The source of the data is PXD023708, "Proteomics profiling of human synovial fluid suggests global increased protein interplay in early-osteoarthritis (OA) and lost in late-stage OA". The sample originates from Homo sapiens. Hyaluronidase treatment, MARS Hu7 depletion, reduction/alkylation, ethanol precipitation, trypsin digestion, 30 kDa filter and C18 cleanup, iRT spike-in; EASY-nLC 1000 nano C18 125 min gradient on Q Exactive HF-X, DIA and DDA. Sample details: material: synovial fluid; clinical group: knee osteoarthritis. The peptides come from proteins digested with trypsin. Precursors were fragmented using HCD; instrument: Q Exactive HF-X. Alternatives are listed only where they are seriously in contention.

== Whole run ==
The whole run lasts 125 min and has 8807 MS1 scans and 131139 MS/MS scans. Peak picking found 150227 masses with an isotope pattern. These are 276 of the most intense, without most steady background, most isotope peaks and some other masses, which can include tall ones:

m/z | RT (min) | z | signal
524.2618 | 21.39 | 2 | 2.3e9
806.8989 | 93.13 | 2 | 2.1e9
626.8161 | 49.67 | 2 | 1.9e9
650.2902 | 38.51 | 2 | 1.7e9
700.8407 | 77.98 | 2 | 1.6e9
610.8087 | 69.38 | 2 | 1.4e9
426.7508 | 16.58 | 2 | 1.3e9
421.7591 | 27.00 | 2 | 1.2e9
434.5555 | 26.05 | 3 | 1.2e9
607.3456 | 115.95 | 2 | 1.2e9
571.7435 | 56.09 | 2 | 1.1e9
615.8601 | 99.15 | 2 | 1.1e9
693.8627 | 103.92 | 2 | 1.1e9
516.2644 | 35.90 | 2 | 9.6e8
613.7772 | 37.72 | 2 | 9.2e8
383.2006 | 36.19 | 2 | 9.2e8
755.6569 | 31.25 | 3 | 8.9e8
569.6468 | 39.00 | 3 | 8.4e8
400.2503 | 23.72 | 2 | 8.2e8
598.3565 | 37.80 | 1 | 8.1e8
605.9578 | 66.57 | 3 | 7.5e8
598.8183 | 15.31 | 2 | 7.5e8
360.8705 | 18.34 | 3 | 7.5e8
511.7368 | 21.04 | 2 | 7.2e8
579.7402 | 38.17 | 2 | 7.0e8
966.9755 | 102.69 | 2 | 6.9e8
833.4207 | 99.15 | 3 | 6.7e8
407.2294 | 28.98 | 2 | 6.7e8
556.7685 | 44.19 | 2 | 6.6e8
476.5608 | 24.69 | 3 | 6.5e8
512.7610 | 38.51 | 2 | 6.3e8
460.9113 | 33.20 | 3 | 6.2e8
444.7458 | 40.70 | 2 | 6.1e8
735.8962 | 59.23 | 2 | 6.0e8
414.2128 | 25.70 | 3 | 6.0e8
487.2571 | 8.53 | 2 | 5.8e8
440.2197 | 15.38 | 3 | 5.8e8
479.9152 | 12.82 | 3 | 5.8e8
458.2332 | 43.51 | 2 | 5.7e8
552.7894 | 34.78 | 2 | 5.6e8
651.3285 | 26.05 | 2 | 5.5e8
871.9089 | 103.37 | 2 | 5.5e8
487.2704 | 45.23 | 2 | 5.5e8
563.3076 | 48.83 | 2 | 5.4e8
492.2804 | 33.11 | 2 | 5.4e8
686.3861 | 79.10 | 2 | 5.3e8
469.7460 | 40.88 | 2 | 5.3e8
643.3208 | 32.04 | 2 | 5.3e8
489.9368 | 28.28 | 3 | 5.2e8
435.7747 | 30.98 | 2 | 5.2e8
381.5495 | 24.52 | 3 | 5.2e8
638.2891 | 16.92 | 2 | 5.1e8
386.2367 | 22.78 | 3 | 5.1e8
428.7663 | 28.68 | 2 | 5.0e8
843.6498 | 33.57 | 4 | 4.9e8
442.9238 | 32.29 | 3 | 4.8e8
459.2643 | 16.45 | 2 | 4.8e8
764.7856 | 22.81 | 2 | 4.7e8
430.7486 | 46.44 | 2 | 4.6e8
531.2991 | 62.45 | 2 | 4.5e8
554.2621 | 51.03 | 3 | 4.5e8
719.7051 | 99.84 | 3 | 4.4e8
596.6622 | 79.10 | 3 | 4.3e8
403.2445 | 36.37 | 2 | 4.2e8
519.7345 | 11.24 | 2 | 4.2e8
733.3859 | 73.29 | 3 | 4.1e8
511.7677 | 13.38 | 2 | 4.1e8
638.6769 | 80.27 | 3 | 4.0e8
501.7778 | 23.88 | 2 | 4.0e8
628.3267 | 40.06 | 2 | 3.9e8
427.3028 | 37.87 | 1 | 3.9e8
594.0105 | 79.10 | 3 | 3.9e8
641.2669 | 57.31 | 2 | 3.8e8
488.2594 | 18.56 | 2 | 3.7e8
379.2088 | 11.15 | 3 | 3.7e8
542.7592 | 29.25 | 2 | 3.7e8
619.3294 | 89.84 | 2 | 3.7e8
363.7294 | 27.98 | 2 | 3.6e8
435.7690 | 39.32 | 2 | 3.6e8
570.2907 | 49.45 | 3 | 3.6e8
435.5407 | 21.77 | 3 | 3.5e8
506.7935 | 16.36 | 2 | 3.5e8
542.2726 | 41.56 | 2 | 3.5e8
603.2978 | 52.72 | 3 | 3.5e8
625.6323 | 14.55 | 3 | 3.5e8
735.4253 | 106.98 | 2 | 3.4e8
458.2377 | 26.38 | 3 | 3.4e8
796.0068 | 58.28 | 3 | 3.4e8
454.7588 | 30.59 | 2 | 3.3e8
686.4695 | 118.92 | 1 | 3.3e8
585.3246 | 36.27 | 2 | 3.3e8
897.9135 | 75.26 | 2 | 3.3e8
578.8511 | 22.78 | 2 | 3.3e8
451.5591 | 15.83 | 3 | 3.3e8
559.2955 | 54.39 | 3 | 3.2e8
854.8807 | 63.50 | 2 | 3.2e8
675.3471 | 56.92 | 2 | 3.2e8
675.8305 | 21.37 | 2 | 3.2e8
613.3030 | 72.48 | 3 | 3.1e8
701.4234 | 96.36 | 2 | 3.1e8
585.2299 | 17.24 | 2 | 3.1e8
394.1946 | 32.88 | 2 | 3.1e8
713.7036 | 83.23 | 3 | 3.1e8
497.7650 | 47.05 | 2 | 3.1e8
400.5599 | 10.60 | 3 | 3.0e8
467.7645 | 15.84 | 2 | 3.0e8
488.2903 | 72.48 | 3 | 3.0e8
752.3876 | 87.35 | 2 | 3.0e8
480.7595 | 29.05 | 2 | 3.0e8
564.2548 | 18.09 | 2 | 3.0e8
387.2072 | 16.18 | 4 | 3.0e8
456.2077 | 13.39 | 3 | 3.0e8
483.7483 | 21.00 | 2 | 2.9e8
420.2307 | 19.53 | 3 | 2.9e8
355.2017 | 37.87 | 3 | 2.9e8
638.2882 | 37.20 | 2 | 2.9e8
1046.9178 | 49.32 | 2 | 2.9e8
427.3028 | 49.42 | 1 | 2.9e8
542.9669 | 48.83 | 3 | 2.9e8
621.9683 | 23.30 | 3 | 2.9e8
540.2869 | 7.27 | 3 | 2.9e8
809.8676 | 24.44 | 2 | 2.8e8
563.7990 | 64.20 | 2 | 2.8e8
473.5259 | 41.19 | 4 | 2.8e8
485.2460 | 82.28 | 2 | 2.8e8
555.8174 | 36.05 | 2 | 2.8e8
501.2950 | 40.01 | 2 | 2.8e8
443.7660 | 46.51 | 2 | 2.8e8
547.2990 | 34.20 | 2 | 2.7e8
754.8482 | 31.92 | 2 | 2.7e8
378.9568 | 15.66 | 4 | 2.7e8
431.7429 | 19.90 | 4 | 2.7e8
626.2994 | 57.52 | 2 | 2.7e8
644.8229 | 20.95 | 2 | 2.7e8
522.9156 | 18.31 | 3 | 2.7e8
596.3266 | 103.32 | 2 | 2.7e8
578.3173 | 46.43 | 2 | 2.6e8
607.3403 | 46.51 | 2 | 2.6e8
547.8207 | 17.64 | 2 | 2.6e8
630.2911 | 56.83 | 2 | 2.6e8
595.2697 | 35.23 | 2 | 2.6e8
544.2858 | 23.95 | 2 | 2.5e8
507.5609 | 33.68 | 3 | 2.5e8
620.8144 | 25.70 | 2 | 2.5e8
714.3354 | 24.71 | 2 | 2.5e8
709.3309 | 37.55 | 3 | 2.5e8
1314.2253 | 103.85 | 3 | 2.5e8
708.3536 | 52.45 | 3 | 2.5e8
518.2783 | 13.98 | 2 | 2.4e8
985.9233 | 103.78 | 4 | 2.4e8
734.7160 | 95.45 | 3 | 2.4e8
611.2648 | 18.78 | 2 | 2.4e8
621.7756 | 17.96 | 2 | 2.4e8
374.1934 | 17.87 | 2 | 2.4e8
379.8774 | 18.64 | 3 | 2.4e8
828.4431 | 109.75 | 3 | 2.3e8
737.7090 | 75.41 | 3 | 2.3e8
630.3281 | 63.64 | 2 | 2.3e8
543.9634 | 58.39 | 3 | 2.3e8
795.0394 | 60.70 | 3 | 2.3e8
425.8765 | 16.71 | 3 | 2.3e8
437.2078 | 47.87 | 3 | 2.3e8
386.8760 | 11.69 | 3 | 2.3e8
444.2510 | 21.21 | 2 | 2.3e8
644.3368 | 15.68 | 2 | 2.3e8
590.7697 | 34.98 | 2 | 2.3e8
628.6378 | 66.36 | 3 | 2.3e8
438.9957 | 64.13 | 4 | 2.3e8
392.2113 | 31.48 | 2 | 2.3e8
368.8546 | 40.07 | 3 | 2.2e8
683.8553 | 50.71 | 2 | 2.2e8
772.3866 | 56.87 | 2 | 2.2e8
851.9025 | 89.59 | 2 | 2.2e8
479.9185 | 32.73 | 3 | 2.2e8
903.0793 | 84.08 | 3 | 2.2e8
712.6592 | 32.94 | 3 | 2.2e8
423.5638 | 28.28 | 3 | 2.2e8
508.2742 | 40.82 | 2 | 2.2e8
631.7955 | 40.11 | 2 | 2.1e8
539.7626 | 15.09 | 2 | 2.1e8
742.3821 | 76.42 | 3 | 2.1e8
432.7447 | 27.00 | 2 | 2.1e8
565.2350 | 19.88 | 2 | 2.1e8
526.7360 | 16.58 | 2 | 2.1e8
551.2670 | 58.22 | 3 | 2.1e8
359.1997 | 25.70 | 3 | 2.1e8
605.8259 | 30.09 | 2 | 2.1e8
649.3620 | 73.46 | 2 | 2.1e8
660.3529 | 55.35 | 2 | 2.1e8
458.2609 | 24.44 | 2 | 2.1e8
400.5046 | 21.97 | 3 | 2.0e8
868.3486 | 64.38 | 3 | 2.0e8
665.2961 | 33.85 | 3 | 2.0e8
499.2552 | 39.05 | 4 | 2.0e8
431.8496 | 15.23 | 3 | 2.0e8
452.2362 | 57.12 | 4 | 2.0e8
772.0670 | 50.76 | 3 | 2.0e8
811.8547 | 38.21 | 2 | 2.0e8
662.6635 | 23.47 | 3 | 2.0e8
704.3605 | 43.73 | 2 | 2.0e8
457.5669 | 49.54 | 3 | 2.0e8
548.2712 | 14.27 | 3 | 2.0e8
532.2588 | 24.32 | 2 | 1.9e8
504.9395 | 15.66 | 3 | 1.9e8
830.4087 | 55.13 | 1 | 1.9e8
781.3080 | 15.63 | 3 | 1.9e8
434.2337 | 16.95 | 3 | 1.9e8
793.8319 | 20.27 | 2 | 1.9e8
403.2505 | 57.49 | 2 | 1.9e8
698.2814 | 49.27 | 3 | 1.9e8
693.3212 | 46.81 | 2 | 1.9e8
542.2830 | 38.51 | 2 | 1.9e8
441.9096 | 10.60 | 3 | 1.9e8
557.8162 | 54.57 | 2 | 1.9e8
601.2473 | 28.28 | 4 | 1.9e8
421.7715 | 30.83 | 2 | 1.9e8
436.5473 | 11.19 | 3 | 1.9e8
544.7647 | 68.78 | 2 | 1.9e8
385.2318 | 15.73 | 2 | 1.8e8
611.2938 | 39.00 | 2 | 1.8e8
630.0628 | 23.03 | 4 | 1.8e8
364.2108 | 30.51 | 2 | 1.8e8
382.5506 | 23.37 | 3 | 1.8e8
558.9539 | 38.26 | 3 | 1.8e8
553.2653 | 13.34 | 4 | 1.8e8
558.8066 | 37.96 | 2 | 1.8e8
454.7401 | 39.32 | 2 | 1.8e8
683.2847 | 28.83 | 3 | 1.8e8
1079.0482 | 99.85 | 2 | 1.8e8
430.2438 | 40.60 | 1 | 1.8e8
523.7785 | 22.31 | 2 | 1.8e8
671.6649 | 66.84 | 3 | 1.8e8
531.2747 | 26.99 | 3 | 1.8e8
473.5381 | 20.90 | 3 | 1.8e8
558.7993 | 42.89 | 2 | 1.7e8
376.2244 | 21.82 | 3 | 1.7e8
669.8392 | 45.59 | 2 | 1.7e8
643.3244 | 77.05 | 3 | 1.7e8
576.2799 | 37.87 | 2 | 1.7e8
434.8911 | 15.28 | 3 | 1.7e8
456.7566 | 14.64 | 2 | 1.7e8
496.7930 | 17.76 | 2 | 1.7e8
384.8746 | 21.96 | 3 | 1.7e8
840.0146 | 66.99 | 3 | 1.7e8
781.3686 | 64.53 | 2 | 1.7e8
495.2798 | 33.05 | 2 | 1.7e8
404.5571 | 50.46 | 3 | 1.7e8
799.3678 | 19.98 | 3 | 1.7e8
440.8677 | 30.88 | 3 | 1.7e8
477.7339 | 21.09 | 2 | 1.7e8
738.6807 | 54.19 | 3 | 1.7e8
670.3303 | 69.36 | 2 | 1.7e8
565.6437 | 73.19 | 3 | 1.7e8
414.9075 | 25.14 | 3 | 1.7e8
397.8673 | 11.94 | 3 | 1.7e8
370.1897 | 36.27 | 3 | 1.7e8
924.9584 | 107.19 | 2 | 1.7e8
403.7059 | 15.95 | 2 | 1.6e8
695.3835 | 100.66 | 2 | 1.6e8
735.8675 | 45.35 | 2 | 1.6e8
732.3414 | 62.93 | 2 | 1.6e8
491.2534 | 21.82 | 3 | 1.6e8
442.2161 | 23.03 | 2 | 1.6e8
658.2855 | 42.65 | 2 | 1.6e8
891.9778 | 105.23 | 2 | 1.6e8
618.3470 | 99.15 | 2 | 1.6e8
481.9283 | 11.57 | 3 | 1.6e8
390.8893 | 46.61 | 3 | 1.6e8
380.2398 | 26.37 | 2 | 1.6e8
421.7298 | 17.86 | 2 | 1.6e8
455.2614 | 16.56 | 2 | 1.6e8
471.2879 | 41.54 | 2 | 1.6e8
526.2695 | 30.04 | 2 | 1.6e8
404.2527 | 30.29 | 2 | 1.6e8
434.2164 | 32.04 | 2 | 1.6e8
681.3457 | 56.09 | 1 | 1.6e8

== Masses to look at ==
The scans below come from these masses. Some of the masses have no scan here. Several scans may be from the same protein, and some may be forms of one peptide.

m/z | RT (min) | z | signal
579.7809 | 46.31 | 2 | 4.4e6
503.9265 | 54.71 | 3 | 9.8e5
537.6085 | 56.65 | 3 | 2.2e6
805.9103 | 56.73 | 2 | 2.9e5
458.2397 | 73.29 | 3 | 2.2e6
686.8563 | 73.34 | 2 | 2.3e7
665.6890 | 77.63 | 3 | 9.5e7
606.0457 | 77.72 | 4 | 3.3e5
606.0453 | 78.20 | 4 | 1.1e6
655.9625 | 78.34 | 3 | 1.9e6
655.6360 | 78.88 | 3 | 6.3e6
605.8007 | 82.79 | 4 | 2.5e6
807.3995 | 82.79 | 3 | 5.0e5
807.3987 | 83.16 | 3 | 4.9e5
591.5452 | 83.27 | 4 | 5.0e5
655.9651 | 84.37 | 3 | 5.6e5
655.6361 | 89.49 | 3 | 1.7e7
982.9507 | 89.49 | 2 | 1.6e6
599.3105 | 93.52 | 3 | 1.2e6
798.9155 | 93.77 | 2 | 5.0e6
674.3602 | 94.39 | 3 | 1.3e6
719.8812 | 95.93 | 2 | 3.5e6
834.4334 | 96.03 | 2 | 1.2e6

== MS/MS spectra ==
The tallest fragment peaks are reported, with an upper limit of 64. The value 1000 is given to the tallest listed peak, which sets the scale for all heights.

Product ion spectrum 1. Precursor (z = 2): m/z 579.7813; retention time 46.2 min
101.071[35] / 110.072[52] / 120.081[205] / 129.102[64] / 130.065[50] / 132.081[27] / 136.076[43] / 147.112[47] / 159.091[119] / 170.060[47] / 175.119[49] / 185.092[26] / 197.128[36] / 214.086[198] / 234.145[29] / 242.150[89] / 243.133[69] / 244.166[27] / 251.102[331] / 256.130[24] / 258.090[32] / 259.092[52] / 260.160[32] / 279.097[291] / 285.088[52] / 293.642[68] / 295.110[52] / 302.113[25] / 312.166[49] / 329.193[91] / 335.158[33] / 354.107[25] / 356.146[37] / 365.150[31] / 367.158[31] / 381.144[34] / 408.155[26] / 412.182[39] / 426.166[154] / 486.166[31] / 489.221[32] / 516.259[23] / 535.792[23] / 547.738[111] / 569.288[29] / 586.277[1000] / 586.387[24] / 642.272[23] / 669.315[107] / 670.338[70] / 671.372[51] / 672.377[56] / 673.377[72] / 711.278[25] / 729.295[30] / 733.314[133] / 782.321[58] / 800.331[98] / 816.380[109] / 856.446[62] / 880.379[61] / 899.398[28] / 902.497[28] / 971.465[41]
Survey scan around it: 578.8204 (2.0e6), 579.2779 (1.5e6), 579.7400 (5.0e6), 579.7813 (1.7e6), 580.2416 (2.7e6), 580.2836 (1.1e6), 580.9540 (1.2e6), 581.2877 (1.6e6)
Ions assigned:
260.160 y2
729.295 b6
365.150 b6(2+)
800.331 b7
899.398 b8
242.150 y2-H2O
243.133 y2-NH3
711.278 b6-H2O
356.146 b6-H2O(2+)
782.321 b7-H2O
101.071 imm. Q
110.072 imm. H
120.081 imm. F
Ranked matches:
1) HQDFNSAVQL	0.90
Source protein: Prothrombin (F2, P00734)

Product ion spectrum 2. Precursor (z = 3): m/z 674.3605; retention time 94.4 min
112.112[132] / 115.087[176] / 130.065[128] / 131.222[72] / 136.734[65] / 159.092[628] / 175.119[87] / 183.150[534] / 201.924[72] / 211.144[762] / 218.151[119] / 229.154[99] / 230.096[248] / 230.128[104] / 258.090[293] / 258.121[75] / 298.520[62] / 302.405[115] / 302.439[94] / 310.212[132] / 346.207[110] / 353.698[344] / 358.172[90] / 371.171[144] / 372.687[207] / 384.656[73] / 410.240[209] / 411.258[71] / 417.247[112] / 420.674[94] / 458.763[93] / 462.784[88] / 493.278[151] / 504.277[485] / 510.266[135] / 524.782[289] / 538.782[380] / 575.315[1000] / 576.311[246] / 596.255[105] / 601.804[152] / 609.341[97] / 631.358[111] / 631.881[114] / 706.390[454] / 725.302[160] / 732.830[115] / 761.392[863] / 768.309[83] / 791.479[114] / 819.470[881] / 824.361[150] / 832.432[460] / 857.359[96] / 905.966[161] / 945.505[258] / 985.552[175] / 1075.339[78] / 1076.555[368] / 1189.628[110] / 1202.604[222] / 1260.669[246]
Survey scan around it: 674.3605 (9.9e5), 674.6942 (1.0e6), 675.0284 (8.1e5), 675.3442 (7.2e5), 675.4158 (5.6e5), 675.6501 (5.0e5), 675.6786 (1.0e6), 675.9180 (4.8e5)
Ions assigned:
218.151 y2
346.207 y3
417.247 y4
504.277 y5
575.315 y6
761.392 y7
832.432 y8
945.505 y9
1202.604 y11
601.804 y11(2+)
905.966 y17(2+)
211.144 b2
310.212 b3
411.258 b4
706.390 b7
353.698 b7(2+)
819.470 b8
410.240 b8(2+)
458.763 b9(2+)
1076.555 b10
538.782 b10(2+)
1189.628 b11
1260.669 b12
372.687 y7-NH3(2+)
631.358 b6-H2O
112.112 a1
183.150 a2
791.479 a8
230.096 internal-PC[+57.0215]-CO
258.090 internal-PC[+57.0215]
358.172 internal-ASAQ
371.171 internal-LPC[+57.0215]
159.092 imm. W
Ranked matches:
1) [+26.0157]-LAVTTHGLPC[+57.0215]LAWASAQAK	0.75
2) other	0.25
Source protein: Prothrombin (F2, P00734), if the peptide is right

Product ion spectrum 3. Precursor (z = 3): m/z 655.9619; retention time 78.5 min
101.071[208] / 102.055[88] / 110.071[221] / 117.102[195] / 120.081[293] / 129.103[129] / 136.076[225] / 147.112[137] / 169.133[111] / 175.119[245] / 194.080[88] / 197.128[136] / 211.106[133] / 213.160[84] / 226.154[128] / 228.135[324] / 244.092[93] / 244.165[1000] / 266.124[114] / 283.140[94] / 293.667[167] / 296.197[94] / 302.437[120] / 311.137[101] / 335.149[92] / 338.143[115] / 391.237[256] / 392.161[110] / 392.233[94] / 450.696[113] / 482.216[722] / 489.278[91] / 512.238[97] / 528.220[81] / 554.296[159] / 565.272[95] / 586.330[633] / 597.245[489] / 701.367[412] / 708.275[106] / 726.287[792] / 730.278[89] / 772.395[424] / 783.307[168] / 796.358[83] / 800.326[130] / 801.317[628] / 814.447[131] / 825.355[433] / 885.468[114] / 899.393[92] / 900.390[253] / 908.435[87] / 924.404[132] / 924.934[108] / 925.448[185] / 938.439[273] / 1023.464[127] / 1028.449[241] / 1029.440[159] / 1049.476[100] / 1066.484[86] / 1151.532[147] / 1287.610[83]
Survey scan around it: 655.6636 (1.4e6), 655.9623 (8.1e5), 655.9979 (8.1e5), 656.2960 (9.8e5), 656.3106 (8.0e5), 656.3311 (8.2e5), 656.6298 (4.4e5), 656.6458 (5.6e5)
Ions assigned:
175.119 y1
335.149 y2
482.216 y3
597.245 y4
726.287 y5
825.355 y6
938.439 y7
266.124 b2
528.220 b4
730.278 b6
801.317 b7
900.390 b8
450.696 b8(2+)
1028.449 b9
708.275 y5-H2O
1049.476 y8-NH3
783.307 b7-H2O
213.160 internal-LV
228.135 internal-VQ
244.092 internal-QD
101.071 imm. Q
102.055 imm. E
110.071 imm. H
120.081 imm. F
Ranked matches:
1) HQDFN[+0.9840]SAVQLVEN[+0.9840]FC[+57.0215]R	0.95
Source protein: Prothrombin (F2, P00734)

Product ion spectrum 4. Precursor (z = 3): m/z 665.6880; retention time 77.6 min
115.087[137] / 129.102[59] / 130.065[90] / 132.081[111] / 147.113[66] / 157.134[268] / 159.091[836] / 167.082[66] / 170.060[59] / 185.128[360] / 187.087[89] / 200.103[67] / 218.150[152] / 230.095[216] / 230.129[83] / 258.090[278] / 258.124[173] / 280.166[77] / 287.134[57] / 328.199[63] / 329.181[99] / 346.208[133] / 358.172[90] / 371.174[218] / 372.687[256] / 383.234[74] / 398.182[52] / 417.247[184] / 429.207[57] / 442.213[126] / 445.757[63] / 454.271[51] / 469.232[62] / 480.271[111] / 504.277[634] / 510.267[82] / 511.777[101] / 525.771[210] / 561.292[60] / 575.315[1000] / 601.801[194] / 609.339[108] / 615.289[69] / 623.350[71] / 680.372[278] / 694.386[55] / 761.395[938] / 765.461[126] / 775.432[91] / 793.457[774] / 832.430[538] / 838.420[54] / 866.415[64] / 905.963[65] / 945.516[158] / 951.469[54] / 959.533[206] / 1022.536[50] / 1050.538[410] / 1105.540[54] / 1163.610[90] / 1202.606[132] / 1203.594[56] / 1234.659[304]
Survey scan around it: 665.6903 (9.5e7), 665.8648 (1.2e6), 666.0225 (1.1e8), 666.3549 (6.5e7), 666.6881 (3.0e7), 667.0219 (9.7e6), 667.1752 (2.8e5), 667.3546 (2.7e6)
Ions assigned:
147.113 y1
218.150 y2
346.208 y3
417.247 y4
504.277 y5
575.315 y6
761.395 y7
832.430 y8
945.516 y9
1105.540 y10
1202.606 y11
601.801 y11(2+)
905.963 y17(2+)
185.128 b2
623.350 b6
680.372 b7
793.457 b8
445.757 b9(2+)
1050.538 b10
525.771 b10(2+)
1234.659 b12
129.102 y1-H2O
328.199 y3-H2O
329.181 y3-NH3
372.687 y7-NH3(2+)
157.134 a2
765.461 a8
1022.536 a10
200.103 internal-AQ
230.095 internal-PC[+57.0215]-CO
230.129 internal-AW-CO
258.090 internal-PC[+57.0215]
258.124 internal-AW
287.134 internal-SAQ
358.172 internal-ASAQ
371.174 internal-LPC[+57.0215]
442.213 internal-PC[+57.0215]LA
159.091 imm. W
Ranked matches:
1) LAVTTHGLPC[+57.0215]LAWASAQAK	0.99
Source protein: Prothrombin (F2, P00734)

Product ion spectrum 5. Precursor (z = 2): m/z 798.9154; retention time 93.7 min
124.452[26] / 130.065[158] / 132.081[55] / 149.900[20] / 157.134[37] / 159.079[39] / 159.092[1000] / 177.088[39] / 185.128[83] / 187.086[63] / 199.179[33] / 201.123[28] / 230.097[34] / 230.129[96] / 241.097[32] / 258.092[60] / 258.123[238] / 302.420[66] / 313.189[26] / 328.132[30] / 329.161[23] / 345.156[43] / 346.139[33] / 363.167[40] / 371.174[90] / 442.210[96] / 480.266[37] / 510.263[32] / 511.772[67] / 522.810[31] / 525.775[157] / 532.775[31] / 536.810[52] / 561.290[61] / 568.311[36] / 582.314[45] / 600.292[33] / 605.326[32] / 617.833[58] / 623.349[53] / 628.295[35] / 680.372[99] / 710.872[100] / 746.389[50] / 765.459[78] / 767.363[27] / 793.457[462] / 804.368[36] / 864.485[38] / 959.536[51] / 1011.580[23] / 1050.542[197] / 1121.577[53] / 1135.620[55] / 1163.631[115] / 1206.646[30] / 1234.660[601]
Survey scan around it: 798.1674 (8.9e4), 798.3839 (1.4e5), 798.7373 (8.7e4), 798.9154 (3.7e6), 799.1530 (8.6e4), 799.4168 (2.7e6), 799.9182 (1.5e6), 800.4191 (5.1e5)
Compared with scan 4, this peptide measures about 398.23 Da lighter. Recurring here: that scan's b2, b6, b7, b8, b10, b10(2+) and b12. Shifted by that mass: scan 4's y6 to 177.088 (y2 here), y7 to 363.167 (y3 here), y11 to 804.368 (y7 here).
Ions assigned:
177.088 y2
363.167 y3
804.368 y7
185.128 b2
623.349 b6
680.372 b7
793.457 b8
1050.542 b10
525.775 b10(2+)
1163.631 b11
582.314 b11(2+)
1234.660 b12
617.833 b12(2+)
710.872 b13(2+)
746.389 b14(2+)
159.079 y2-H2O
345.156 y3-H2O
157.134 a2
765.459 a8
1135.620 a11
201.123 internal-VT
230.097 internal-PC[+57.0215]-CO
230.129 internal-AW-CO
258.092 internal-PC[+57.0215]
258.123 internal-AW
329.161 internal-AWA
371.174 internal-LPC[+57.0215]
442.210 internal-PC[+57.0215]LA
159.092 imm. W
Ranked matches:
1) LAVTTHGLPC[+57.0215]LAWAS	0.99
Source protein: Prothrombin (F2, P00734)

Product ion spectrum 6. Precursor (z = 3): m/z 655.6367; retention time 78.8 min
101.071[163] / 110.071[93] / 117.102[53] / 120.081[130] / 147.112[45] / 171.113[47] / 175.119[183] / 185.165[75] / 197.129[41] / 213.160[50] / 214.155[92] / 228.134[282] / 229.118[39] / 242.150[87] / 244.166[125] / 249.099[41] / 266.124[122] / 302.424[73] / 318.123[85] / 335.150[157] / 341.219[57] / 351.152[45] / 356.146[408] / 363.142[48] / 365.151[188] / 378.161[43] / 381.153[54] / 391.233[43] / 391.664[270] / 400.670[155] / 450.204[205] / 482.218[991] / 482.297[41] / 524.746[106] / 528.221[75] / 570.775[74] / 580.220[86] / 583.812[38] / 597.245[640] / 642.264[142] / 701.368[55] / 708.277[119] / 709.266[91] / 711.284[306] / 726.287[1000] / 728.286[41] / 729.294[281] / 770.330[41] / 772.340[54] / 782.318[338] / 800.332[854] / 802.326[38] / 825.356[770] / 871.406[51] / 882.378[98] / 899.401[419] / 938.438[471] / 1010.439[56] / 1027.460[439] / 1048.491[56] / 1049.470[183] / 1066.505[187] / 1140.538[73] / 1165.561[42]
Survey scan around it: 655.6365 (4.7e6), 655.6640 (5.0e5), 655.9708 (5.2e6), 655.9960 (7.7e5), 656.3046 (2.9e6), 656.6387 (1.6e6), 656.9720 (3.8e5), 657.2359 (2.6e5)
Against scan 3, the neutral mass is about 0.98 Da lighter. Recurring here: that scan's b4, y1, y2, y3, y4, y5, y6 and y7. Shifted by that mass, divided by the ion's charge: that scan's b6 to 729.294, b7 to 800.332, b8 to 899.401, b8(2+) to 450.204, b9 to 1027.460.
Ions assigned:
175.119 y1
335.150 y2
482.218 y3
597.245 y4
726.287 y5
825.356 y6
938.438 y7
1066.505 y8
1165.561 y9
266.124 b2
381.153 b3
528.221 b4
642.264 b5
729.294 b6
365.151 b6(2+)
800.332 b7
400.670 b7(2+)
899.401 b8
450.204 b8(2+)
1027.460 b9
1140.538 b10
570.775 b10(2+)
318.123 y2-NH3
580.220 y4-NH3
708.277 y5-H2O
709.266 y5-NH3
1048.491 y8-H2O
1049.470 y8-NH3
524.746 y8-H2O(2+)
249.099 b2-NH3
363.142 b3-H2O
711.284 b6-H2O
356.146 b6-H2O(2+)
782.318 b7-H2O
391.664 b7-H2O(2+)
882.378 b8-NH3
1010.439 b9-NH3
772.340 a7
871.406 a8
171.113 internal-AV
185.165 internal-LV-CO
213.160 internal-LV
214.155 internal-QL-CO
228.134 internal-VQ
229.118 internal-VE
242.150 internal-QL
341.219 internal-VQL
101.071 imm. Q
110.071 imm. H
120.081 imm. F
Ranked matches:
1) HQDFNSAVQLVEN[+0.9840]FC[+57.0215]R	0.99
Source protein: Prothrombin (F2, P00734)

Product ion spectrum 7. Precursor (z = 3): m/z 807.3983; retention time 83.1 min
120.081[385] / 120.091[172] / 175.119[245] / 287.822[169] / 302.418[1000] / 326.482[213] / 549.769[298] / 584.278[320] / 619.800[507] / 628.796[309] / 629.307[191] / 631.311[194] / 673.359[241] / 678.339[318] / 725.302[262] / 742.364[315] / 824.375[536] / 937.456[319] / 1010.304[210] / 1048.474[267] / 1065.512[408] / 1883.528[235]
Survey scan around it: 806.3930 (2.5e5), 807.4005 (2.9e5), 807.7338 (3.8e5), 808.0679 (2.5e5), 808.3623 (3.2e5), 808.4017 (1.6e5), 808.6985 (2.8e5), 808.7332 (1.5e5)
Ions assigned:
175.119 y1
725.302 y5
824.375 y6
937.456 y7
1065.512 y8
549.769 b9(2+)
678.339 b12(2+)
742.364 b13(2+)
584.278 b10-H2O(2+)
619.800 b11-H2O(2+)
120.081 imm. F
Ranked matches:
1) ALSK[+57.0215]HQDFNSAVQLVENFC[+57.0215]R	0.20
2) ALSKH[+57.0215]QDFNSAVQLVENFC[+57.0215]R	0.15
3) other	0.65
The site of the modification is ambiguous.
Source protein: Prothrombin (F2, P00734), if the peptide is right

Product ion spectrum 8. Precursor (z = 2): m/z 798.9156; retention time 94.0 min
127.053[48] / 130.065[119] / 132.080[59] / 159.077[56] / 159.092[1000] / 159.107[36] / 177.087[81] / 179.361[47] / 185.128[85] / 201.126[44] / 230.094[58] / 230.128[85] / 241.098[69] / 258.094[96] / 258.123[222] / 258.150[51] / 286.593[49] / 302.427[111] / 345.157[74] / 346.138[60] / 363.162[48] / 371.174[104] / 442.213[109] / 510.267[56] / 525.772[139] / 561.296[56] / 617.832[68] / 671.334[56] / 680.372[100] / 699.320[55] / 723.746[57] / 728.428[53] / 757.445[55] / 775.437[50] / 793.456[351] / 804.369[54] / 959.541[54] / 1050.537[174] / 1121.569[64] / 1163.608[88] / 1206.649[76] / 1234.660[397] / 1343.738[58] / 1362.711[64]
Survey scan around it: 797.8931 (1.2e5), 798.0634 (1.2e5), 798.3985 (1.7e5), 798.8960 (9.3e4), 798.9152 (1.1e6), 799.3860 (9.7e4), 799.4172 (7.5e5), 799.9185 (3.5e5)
Same precursor as scan 5 and at about the same time. Recurring here: that scan's b8, b10, b10(2+), b12, b12(2+), y2, y3 and y7.
Ions assigned:
177.087 y2
363.162 y3
804.369 y7
185.128 b2
680.372 b7
793.456 b8
1050.537 b10
525.772 b10(2+)
1234.660 b12
617.832 b12(2+)
159.077 y2-H2O
345.157 y3-H2O
775.437 b8-H2O
230.128 internal-AW-CO
258.123 internal-AW
371.174 internal-LPC[+57.0215]
442.213 internal-PC[+57.0215]LA
159.092 imm. W
Ranked matches:
1) LAVTTHGLPC[+57.0215]LAWAS	0.99
Source protein: Prothrombin (F2, P00734)

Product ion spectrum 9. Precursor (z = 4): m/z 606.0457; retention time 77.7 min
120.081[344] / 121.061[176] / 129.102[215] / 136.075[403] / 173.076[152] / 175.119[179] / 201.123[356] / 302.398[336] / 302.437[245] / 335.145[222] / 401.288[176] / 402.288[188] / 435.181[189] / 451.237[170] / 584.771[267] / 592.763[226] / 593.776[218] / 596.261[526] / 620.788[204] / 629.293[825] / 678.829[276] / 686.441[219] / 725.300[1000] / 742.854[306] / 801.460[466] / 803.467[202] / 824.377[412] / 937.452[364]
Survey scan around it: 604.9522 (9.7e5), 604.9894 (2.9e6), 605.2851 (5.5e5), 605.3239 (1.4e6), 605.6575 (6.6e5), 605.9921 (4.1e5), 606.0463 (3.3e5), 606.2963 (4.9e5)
Ions assigned:
175.119 y1
335.145 y2
596.261 y4
725.300 y5
824.377 y6
937.452 y7
593.776 b10(2+)
629.293 b11(2+)
678.829 b12(2+)
742.854 b13(2+)
584.771 b10-H2O(2+)
620.788 b11-NH3(2+)
201.123 internal-LS
120.081 imm. F
Ranked matches:
1) ALSK[+58.0055]HQDFNSAVQLVENFC[+57.0215]R	0.35
2) other	0.65
Source protein: Prothrombin (F2, P00734), if the peptide is right

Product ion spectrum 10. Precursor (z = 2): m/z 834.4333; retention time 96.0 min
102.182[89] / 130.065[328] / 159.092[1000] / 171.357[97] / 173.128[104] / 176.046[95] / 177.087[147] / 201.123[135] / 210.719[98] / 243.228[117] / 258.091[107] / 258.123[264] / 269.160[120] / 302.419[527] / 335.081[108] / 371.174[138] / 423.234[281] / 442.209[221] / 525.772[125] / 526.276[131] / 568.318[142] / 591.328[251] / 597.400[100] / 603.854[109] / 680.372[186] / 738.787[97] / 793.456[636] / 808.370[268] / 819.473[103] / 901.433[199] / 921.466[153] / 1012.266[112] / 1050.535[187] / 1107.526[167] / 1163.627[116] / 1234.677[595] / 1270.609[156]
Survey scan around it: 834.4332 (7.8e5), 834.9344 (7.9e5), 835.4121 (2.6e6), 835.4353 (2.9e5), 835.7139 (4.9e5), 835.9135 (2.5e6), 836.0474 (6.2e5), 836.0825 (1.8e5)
Against scan 8, the neutral mass is about 71.04 Da heavier. The peaks in common include scan 8's b7, b8, b10 and b10(2+).
Ions assigned:
177.087 y2
680.372 b7
793.456 b8
1050.535 b10
525.772 b10(2+)
1163.627 b11
371.174 internal-LPC[+57.0215]
442.209 internal-PC[+57.0215]LA
159.092 imm. W
526.276 b10(2+) iso1
Ranked matches:
1) LAVTTHGLPC[+57.0215]LAWASA	0.90
Source protein: Prothrombin (F2, P00734)

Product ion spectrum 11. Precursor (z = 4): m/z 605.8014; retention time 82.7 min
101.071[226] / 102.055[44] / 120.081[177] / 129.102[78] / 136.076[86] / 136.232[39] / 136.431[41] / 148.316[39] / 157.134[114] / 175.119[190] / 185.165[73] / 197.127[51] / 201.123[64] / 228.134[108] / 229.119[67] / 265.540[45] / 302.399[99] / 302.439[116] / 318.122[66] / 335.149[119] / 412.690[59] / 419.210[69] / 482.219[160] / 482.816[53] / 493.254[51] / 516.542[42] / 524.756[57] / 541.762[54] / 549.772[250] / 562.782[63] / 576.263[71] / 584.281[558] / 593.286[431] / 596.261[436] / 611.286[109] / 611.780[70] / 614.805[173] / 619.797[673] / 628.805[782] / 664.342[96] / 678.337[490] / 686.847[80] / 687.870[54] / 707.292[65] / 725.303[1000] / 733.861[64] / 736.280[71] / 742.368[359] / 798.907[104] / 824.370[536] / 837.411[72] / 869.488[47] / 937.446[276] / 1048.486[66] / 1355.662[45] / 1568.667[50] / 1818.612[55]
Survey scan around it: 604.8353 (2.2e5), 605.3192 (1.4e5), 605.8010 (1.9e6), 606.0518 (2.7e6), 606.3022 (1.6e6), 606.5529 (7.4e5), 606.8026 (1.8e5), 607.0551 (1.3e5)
Ions assigned:
175.119 y1
335.149 y2
482.219 y3
596.261 y4
725.303 y5
824.370 y6
412.690 y6(2+)
937.446 y7
837.411 b7
419.210 b7(2+)
549.772 b9(2+)
593.286 b10(2+)
628.805 b11(2+)
1355.662 b12
678.337 b12(2+)
742.368 b13(2+)
798.907 b14(2+)
318.122 y2-NH3
707.292 y5-H2O
1048.486 y8-NH3
584.281 b10-H2O(2+)
619.797 b11-H2O(2+)
733.861 b13-NH3(2+)
157.134 a2
201.123 internal-LS
228.134 internal-VQ
229.119 internal-VE
101.071 imm. Q
102.055 imm. E
120.081 imm. F
Ranked matches:
1) ALSK[+57.0215]HQDFNSAVQLVENFC[+57.0215]R	0.35
2) ALSKH[+57.0215]QDFNSAVQLVENFC[+57.0215]R	0.25
3) [+57.0215]-ALSKHQDFNSAVQLVENFC[+57.0215]R	0.05
4) other	0.35
The site of the modification is ambiguous.
Source protein: Prothrombin (F2, P00734), if the peptide is right

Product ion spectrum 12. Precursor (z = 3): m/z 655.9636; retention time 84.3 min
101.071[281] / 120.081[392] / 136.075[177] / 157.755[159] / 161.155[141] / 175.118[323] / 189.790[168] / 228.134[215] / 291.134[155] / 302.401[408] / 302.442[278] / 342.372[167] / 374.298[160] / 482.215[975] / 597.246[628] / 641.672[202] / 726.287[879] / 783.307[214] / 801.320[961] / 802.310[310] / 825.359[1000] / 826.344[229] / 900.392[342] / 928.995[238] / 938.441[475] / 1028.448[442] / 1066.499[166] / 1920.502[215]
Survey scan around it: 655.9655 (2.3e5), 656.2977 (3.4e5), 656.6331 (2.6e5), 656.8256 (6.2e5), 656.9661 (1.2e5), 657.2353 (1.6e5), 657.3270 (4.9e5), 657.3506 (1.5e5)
The same precursor as scan 3, but 6 min later. Recurring here: that scan's b8, b9, y1, y3, y4, y5, y6 and y7.
Ions assigned:
175.118 y1
482.215 y3
597.246 y4
726.287 y5
825.359 y6
938.441 y7
1066.499 y8
801.320 b7
900.392 b8
1028.448 b9
783.307 b7-H2O
228.134 internal-VQ
101.071 imm. Q
120.081 imm. F
Ranked matches:
1) HQDFN[+0.9840]SAVQLVEN[+0.9840]FC[+57.0215]R	0.75
2) HQ[+0.9840]DFNSAVQLVEN[+0.9840]FC[+57.0215]R	0.25
The site of the modification is ambiguous.
Source protein: Prothrombin (F2, P00734)

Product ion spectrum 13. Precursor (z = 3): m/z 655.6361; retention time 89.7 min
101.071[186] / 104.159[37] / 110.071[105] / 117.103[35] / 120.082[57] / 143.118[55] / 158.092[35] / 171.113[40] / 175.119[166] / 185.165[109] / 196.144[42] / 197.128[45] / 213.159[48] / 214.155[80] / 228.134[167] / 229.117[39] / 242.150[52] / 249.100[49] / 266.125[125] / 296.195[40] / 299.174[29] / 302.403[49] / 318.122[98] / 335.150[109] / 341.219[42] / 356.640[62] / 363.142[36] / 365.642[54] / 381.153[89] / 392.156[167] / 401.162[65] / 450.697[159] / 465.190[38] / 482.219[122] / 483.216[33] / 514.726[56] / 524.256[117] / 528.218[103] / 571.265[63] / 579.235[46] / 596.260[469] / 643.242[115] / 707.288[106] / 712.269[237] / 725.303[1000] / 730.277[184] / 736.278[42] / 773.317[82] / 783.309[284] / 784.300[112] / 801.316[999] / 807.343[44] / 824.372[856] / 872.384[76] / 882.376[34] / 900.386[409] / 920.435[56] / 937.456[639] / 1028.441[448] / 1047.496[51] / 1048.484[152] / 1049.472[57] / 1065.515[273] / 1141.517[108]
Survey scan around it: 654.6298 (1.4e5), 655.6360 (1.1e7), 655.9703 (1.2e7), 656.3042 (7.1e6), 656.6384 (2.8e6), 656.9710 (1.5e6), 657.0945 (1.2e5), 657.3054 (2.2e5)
The same precursor as scan 6, but 11 min later. A modification may sit on another residue here, which would move the fragments between the two sites. Shared peaks include scan 6's b2, b3, b4, y1, y2 and y3.
Ions assigned:
175.119 y1
335.150 y2
482.219 y3
596.260 y4
725.303 y5
824.372 y6
937.456 y7
1065.515 y8
266.125 b2
381.153 b3
528.218 b4
643.242 b5
730.277 b6
365.642 b6(2+)
801.316 b7
401.162 b7(2+)
900.386 b8
450.697 b8(2+)
1028.441 b9
514.726 b9(2+)
1141.517 b10
571.265 b10(2+)
158.092 y1-NH3
318.122 y2-NH3
465.190 y3-NH3
579.235 y4-NH3
707.288 y5-H2O
807.343 y6-NH3
920.435 y7-NH3
1047.496 y8-H2O
1048.484 y8-NH3
524.256 y8-H2O(2+)
249.100 b2-NH3
363.142 b3-H2O
712.269 b6-H2O
356.640 b6-H2O(2+)
783.309 b7-H2O
784.300 b7-NH3
392.156 b7-H2O(2+)
882.376 b8-H2O
773.317 a7
872.384 a8
143.118 internal-AV-CO
171.113 internal-AV
185.165 internal-LV-CO
213.159 internal-LV
214.155 internal-QL-CO
228.134 internal-VQ
229.117 internal-VE
242.150 internal-QL
299.174 internal-AVQ
341.219 internal-VQL
101.071 imm. Q
110.071 imm. H
120.082 imm. F
Ranked matches:
1) HQDFN[+0.9840]SAVQLVENFC[+57.0215]R	0.99
Source protein: Prothrombin (F2, P00734)

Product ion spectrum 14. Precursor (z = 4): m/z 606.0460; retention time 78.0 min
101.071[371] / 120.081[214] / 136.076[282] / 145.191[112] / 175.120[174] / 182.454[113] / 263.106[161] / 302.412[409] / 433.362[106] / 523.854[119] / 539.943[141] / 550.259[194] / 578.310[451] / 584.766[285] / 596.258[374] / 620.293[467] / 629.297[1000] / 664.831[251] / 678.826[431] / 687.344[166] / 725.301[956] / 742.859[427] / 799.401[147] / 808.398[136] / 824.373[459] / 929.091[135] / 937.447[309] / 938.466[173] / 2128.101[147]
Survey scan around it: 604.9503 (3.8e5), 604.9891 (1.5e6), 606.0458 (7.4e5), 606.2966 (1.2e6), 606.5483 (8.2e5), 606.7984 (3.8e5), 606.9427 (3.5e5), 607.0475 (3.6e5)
Ions assigned:
175.120 y1
596.258 y4
725.301 y5
824.373 y6
937.447 y7
550.259 b9(2+)
629.297 b11(2+)
678.826 b12(2+)
742.859 b13(2+)
799.401 b14(2+)
584.766 b10-H2O(2+)
620.293 b11-H2O(2+)
101.071 imm. Q
120.081 imm. F
Ranked matches:
1) ALSK[+58.0055]HQDFNSAVQLVENFC[+57.0215]R	0.35
2) other	0.65
Source protein: Prothrombin (F2, P00734), if the peptide is right

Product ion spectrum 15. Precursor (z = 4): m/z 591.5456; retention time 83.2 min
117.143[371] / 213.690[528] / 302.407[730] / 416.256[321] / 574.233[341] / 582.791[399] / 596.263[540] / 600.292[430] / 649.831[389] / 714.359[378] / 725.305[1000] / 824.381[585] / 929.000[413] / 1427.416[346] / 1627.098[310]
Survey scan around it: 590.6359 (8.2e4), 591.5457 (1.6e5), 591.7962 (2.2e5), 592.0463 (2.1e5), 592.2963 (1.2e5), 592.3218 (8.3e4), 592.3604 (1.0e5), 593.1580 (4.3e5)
Compared with scan 13, this peptide measures about 398.27 Da heavier. Recurring here: scan 13's y4, y5 and y6. Moved by the same mass, divided by the ion's charge: that scan's b7(2+) to 600.292 (b11(2+) here), b8(2+) to 649.831 (b12(2+) here).
Ions assigned:
596.263 y4
725.305 y5
824.381 y6
582.791 y9(2+)
600.292 b11(2+)
649.831 b12(2+)
Ranked matches:
1) ALSKHQDFNSAVQLVENFC[+57.0215]R	0.90
Source protein: Prothrombin (F2, P00734)

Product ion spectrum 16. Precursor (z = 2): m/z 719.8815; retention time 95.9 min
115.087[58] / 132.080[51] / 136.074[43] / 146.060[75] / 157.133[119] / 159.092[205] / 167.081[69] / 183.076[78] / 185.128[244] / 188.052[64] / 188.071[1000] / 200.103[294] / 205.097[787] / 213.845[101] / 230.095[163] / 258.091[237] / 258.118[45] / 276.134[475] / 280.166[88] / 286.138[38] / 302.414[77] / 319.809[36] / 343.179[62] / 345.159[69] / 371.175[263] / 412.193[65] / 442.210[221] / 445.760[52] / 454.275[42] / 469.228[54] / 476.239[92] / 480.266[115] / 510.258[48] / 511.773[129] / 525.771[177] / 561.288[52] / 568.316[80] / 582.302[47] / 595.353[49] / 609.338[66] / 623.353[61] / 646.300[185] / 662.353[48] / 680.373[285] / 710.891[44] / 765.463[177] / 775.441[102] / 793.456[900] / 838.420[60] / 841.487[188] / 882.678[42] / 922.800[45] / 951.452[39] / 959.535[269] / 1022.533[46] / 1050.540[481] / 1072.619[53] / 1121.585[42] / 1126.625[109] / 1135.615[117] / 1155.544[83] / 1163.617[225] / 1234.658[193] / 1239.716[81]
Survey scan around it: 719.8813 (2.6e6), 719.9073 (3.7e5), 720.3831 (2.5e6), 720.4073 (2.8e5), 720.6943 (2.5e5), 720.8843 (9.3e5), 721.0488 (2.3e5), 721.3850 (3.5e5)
Compared with scan 5, this peptide measures about 158.07 Da lighter. The peaks in common include scan 5's b2, b6, b7, b8, b10, b10(2+), b11 and b12. Moved by the same mass: that scan's y3 to 205.097 (y1 here), y7 to 646.300 (y5 here).
Ions assigned:
205.097 y1
276.134 y2
646.300 y5
185.128 b2
623.353 b6
680.373 b7
793.456 b8
445.760 b9(2+)
1050.540 b10
525.771 b10(2+)
1163.617 b11
1234.658 b12
775.441 b8-H2O
157.133 a2
595.353 a6
765.463 a8
230.095 internal-PC[+57.0215]-CO
258.091 internal-PC[+57.0215]
345.159 internal-C[+57.0215]LA
371.175 internal-LPC[+57.0215]
442.210 internal-PC[+57.0215]LA
159.092 imm. W
Ranked matches:
1) LAVTTHGLPC[+57.0215]LAW	0.99
Source protein: Prothrombin (F2, P00734)

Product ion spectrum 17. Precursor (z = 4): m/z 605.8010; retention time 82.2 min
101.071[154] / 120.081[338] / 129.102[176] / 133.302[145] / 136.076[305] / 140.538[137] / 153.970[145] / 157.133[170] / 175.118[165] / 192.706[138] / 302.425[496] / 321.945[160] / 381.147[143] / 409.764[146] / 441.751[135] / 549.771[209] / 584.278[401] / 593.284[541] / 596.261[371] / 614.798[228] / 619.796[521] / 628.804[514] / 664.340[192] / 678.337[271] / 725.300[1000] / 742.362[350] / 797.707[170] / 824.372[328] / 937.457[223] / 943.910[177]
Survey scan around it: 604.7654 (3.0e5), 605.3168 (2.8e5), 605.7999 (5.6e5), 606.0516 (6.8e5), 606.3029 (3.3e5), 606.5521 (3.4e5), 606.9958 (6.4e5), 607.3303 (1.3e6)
Ions assigned:
175.118 y1
596.261 y4
725.300 y5
824.372 y6
937.457 y7
549.771 b9(2+)
593.284 b10(2+)
628.804 b11(2+)
678.337 b12(2+)
742.362 b13(2+)
584.278 b10-H2O(2+)
619.796 b11-H2O(2+)
157.133 a2
101.071 imm. Q
120.081 imm. F
Ranked matches:
1) ALSK[+57.0215]HQDFNSAVQLVENFC[+57.0215]R	0.20
2) ALSKH[+57.0215]QDFNSAVQLVENFC[+57.0215]R	0.15
3) other	0.65
The site of the modification is ambiguous.
Source protein: Prothrombin (F2, P00734), if the peptide is right

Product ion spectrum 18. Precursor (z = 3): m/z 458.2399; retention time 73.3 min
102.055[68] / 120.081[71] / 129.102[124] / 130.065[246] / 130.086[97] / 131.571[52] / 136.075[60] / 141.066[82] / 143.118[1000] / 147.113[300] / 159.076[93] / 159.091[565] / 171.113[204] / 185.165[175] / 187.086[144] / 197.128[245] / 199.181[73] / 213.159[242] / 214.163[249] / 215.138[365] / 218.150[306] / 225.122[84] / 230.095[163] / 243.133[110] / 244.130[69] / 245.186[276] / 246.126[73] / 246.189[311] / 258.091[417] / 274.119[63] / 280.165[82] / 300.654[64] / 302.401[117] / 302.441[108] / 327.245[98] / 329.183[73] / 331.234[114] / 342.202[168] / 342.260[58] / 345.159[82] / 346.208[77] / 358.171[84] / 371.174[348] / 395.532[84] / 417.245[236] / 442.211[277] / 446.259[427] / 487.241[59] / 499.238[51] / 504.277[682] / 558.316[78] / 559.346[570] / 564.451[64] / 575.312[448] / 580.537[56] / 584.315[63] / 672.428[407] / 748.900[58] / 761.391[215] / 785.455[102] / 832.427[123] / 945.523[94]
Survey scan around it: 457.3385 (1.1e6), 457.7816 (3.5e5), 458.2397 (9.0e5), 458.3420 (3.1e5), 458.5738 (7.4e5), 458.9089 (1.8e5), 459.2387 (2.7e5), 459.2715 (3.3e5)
Relative to scan 4, this peptide measures about 622.34 Da lighter. Shared peaks include that scan's y2, y3, y4, y5, y6, y7, y8 and y9. Moved by the same mass: that scan's b8 to 171.113 (b2 here).
Ions assigned:
147.113 y1
218.150 y2
346.208 y3
417.245 y4
504.277 y5
575.312 y6
761.391 y7
832.427 y8
945.523 y9
171.113 b2
129.102 y1-H2O
130.086 y1-NH3
329.183 y3-NH3
244.130 y5-NH3(2+)
143.118 a2
345.159 internal-C[+57.0215]LA
358.171 internal-ASAQ
371.174 internal-LPC[+57.0215]
442.211 internal-PC[+57.0215]LA
159.091 imm. W
Ranked matches:
1) GLPC[+57.0215]LAWASAQAK	0.99
Source protein: Prothrombin (F2, P00734)

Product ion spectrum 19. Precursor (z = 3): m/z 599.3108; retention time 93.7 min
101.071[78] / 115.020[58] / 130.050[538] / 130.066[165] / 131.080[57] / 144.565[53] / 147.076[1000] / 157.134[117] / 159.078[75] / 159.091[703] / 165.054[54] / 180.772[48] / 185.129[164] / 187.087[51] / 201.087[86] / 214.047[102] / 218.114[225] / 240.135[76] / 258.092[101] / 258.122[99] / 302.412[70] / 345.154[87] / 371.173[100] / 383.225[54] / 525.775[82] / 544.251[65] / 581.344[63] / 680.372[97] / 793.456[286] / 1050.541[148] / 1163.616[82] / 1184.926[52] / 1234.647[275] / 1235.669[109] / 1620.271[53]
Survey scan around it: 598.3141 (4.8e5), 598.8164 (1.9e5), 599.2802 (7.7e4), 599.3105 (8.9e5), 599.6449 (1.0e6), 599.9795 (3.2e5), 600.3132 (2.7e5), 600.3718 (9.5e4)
Relative to scan 10, the neutral mass is about 128.06 Da heavier. Shared peaks include that scan's b7, b8, b10, b10(2+) and b11.
Ions assigned:
147.076 y1
218.114 y2
185.129 b2
680.372 b7
793.456 b8
1050.541 b10
525.775 b10(2+)
1163.616 b11
1234.647 b12
130.050 y1-NH3
201.087 y2-NH3
544.251 y5-H2O
157.134 a2
131.080 internal-AS-CO
159.078 internal-AS
258.092 internal-PC[+57.0215]
258.122 internal-AW
345.154 internal-WAS
371.173 internal-LPC[+57.0215]
101.071 imm. Q
159.091 imm. W
Ranked matches:
1) LAVTTHGLPC[+57.0215]LAWASAQ	0.99
Source protein: Prothrombin (F2, P00734)

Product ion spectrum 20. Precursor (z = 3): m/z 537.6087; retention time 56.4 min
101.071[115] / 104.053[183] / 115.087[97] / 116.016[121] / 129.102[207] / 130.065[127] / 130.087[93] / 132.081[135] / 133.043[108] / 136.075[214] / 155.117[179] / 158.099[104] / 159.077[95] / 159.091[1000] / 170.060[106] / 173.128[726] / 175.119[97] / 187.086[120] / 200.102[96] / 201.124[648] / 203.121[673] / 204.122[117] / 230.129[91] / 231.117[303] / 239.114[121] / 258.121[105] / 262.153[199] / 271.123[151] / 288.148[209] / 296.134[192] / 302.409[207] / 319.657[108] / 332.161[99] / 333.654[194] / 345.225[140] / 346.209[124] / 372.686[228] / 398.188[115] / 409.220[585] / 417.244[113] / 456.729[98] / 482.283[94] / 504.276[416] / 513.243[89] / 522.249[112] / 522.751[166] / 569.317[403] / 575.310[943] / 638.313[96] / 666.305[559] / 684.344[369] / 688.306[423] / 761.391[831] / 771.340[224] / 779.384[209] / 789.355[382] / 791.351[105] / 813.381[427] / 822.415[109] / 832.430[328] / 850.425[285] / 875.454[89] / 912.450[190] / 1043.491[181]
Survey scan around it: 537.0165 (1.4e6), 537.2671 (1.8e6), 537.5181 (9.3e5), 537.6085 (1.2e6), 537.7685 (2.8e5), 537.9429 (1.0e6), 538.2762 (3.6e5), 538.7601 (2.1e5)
Against scan 18, the neutral mass is about 238.11 Da heavier. The peaks in common include scan 18's y3, y4, y5, y6, y7 and y8. Shifted by that mass: scan 18's b2 to 409.220 (b4 here).
Ions assigned:
346.209 y3
417.244 y4
504.276 y5
575.310 y6
761.391 y7
832.430 y8
239.114 b2
296.134 b3
409.220 b4
666.305 b6
333.654 b6(2+)
779.384 b7
850.425 b8
129.102 y1-H2O
130.087 y1-NH3
201.124 y2-NH3
372.686 y7-NH3(2+)
159.077 internal-AS
200.102 internal-AQ
230.129 internal-AW-CO
258.121 internal-AW
101.071 imm. Q
133.043 imm. C(cam)
159.091 imm. W
Ranked matches:
1) THGLPC[+57.0215]LAWASAQAK	0.99
Source protein: Prothrombin (F2, P00734)

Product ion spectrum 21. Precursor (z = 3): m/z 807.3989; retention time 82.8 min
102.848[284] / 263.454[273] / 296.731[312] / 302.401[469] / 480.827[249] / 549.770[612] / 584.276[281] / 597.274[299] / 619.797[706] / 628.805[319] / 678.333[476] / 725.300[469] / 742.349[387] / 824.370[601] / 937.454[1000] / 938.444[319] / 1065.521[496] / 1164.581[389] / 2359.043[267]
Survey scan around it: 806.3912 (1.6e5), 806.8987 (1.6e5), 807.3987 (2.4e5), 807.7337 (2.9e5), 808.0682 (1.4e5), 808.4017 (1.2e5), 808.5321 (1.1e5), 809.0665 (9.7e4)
Ions assigned:
725.300 y5
824.370 y6
937.454 y7
1065.521 y8
1164.581 y9
549.770 b9(2+)
628.805 b11(2+)
678.333 b12(2+)
584.276 b10-H2O(2+)
619.797 b11-H2O(2+)
Ranked matches:
1) ALSK[+57.0215]HQDFNSAVQLVENFC[+57.0215]R	0.20
2) ALSKH[+57.0215]QDFNSAVQLVENFC[+57.0215]R	0.15
3) other	0.65
The site of the modification is ambiguous.
Source protein: Prothrombin (F2, P00734), if the peptide is right

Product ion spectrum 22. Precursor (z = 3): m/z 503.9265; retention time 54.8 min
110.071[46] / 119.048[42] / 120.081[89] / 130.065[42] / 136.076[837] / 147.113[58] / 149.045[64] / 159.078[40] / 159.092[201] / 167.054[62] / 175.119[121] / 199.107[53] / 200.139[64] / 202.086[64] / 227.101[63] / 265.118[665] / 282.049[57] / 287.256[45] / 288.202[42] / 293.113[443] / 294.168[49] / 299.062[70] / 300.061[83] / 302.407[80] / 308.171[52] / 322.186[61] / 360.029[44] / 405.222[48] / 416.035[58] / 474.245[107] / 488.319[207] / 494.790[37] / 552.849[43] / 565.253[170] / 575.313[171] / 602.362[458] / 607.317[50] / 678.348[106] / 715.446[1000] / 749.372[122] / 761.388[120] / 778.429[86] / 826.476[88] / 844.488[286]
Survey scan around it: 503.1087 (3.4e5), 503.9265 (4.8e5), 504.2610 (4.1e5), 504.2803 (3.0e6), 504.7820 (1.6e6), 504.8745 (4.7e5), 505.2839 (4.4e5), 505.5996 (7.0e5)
Relative to scan 20, this peptide measures about 101.05 Da lighter. The peaks in common include scan 20's y6 and y7. Moved by the same mass: that scan's b4 to 308.171 (b3 here), b6 to 565.253 (b5 here), b7 to 678.348 (b6 here), b8 to 749.372 (b7 here).
Ions assigned:
147.113 y1
575.313 y6
761.388 y7
308.171 b3
405.222 b4
565.253 b5
678.348 b6
749.372 b7
200.139 y2-H2O
110.071 imm. H
159.092 imm. W
Ranked matches:
1) HGLPC[+57.0215]LAWASAQAK	0.99
Source protein: Prothrombin (F2, P00734)

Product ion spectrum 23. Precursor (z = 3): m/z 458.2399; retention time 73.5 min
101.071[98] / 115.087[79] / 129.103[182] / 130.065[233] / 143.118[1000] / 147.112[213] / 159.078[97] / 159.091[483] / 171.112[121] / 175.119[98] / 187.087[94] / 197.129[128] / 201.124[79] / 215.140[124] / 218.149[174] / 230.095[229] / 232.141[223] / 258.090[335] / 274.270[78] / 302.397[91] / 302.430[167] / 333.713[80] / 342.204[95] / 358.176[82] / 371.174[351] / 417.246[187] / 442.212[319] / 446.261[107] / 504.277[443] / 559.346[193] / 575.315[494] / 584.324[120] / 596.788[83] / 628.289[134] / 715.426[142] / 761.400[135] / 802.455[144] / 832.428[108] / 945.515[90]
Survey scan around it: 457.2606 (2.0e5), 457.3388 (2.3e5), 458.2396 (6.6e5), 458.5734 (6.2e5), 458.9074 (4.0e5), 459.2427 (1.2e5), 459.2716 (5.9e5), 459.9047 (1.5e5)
Same precursor as scan 18 and at about the same time. Shared peaks include that scan's y1, y2, y4, y5, y6, y7, y8 and y9.
Ions assigned:
147.112 y1
218.149 y2
417.246 y4
504.277 y5
575.315 y6
761.400 y7
832.428 y8
945.515 y9
171.112 b2
129.103 y1-H2O
201.124 y2-NH3
143.118 a2
159.078 internal-AS
230.095 internal-PC[+57.0215]-CO
258.090 internal-PC[+57.0215]
371.174 internal-LPC[+57.0215]
442.212 internal-PC[+57.0215]LA
628.289 internal-PC[+57.0215]LAW
101.071 imm. Q
159.091 imm. W
Ranked matches:
1) GLPC[+57.0215]LAWASAQAK	0.99
Source protein: Prothrombin (F2, P00734)

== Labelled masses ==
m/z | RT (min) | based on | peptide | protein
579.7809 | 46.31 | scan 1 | HQDFNSAVQL | F2
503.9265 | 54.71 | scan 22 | HGLPC[+57.0215]LAWASAQAK | F2
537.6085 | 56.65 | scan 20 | THGLPC[+57.0215]LAWASAQAK | F2
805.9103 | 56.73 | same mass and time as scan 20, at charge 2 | THGLPC[+57.0215]LAWASAQAK | F2
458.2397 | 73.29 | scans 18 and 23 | GLPC[+57.0215]LAWASAQAK | F2
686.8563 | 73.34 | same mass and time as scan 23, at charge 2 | GLPC[+57.0215]LAWASAQAK | F2
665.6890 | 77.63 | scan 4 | LAVTTHGLPC[+57.0215]LAWASAQAK | F2
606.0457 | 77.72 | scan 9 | ALSK[+58.0055]HQDFNSAVQLVENFC[+57.0215]R (only a guess) | F2, if the peptide is right
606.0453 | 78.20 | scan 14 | ALSK[+58.0055]HQDFNSAVQLVENFC[+57.0215]R (only a guess) | F2, if the peptide is right
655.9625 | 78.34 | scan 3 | HQDFN[+0.9840]SAVQLVEN[+0.9840]FC[+57.0215]R | F2
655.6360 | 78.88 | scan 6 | HQDFNSAVQLVEN[+0.9840]FC[+57.0215]R | F2
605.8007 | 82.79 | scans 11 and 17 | ALSK[+57.0215]HQDFNSAVQLVENFC[+57.0215]R (only a guess) | F2, if the peptide is right
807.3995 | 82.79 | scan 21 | ALSK[+57.0215]HQDFNSAVQLVENFC[+57.0215]R (only a guess) | F2, if the peptide is right
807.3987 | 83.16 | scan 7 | ALSK[+57.0215]HQDFNSAVQLVENFC[+57.0215]R (only a guess) | F2, if the peptide is right
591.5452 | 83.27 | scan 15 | ALSKHQDFNSAVQLVENFC[+57.0215]R | F2
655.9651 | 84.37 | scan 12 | HQDFN[+0.9840]SAVQLVEN[+0.9840]FC[+57.0215]R (site uncertain) | F2
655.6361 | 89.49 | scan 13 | HQDFN[+0.9840]SAVQLVENFC[+57.0215]R | F2
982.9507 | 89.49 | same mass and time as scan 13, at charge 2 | HQDFN[+0.9840]SAVQLVENFC[+57.0215]R | F2
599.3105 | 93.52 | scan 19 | LAVTTHGLPC[+57.0215]LAWASAQ | F2
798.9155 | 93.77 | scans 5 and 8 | LAVTTHGLPC[+57.0215]LAWAS | F2
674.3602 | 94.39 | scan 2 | [+26.0157]-LAVTTHGLPC[+57.0215]LAWASAQAK (uncertain) | F2, if the peptide is right
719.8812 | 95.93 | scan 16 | LAVTTHGLPC[+57.0215]LAW | F2
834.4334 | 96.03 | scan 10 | LAVTTHGLPC[+57.0215]LAWASA | F2

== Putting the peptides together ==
- Scans 1, 3, 4, 5, 6, 8, 10, 12, 13, 15, 16, 18, 19, 20, 22 and 23: 11 peptides of Prothrombin (F2, P00734). These scans cover residues 225-263 of its 622 residues. Scans 2, 7, 9, 11, 14, 17 and 21 may belong here too.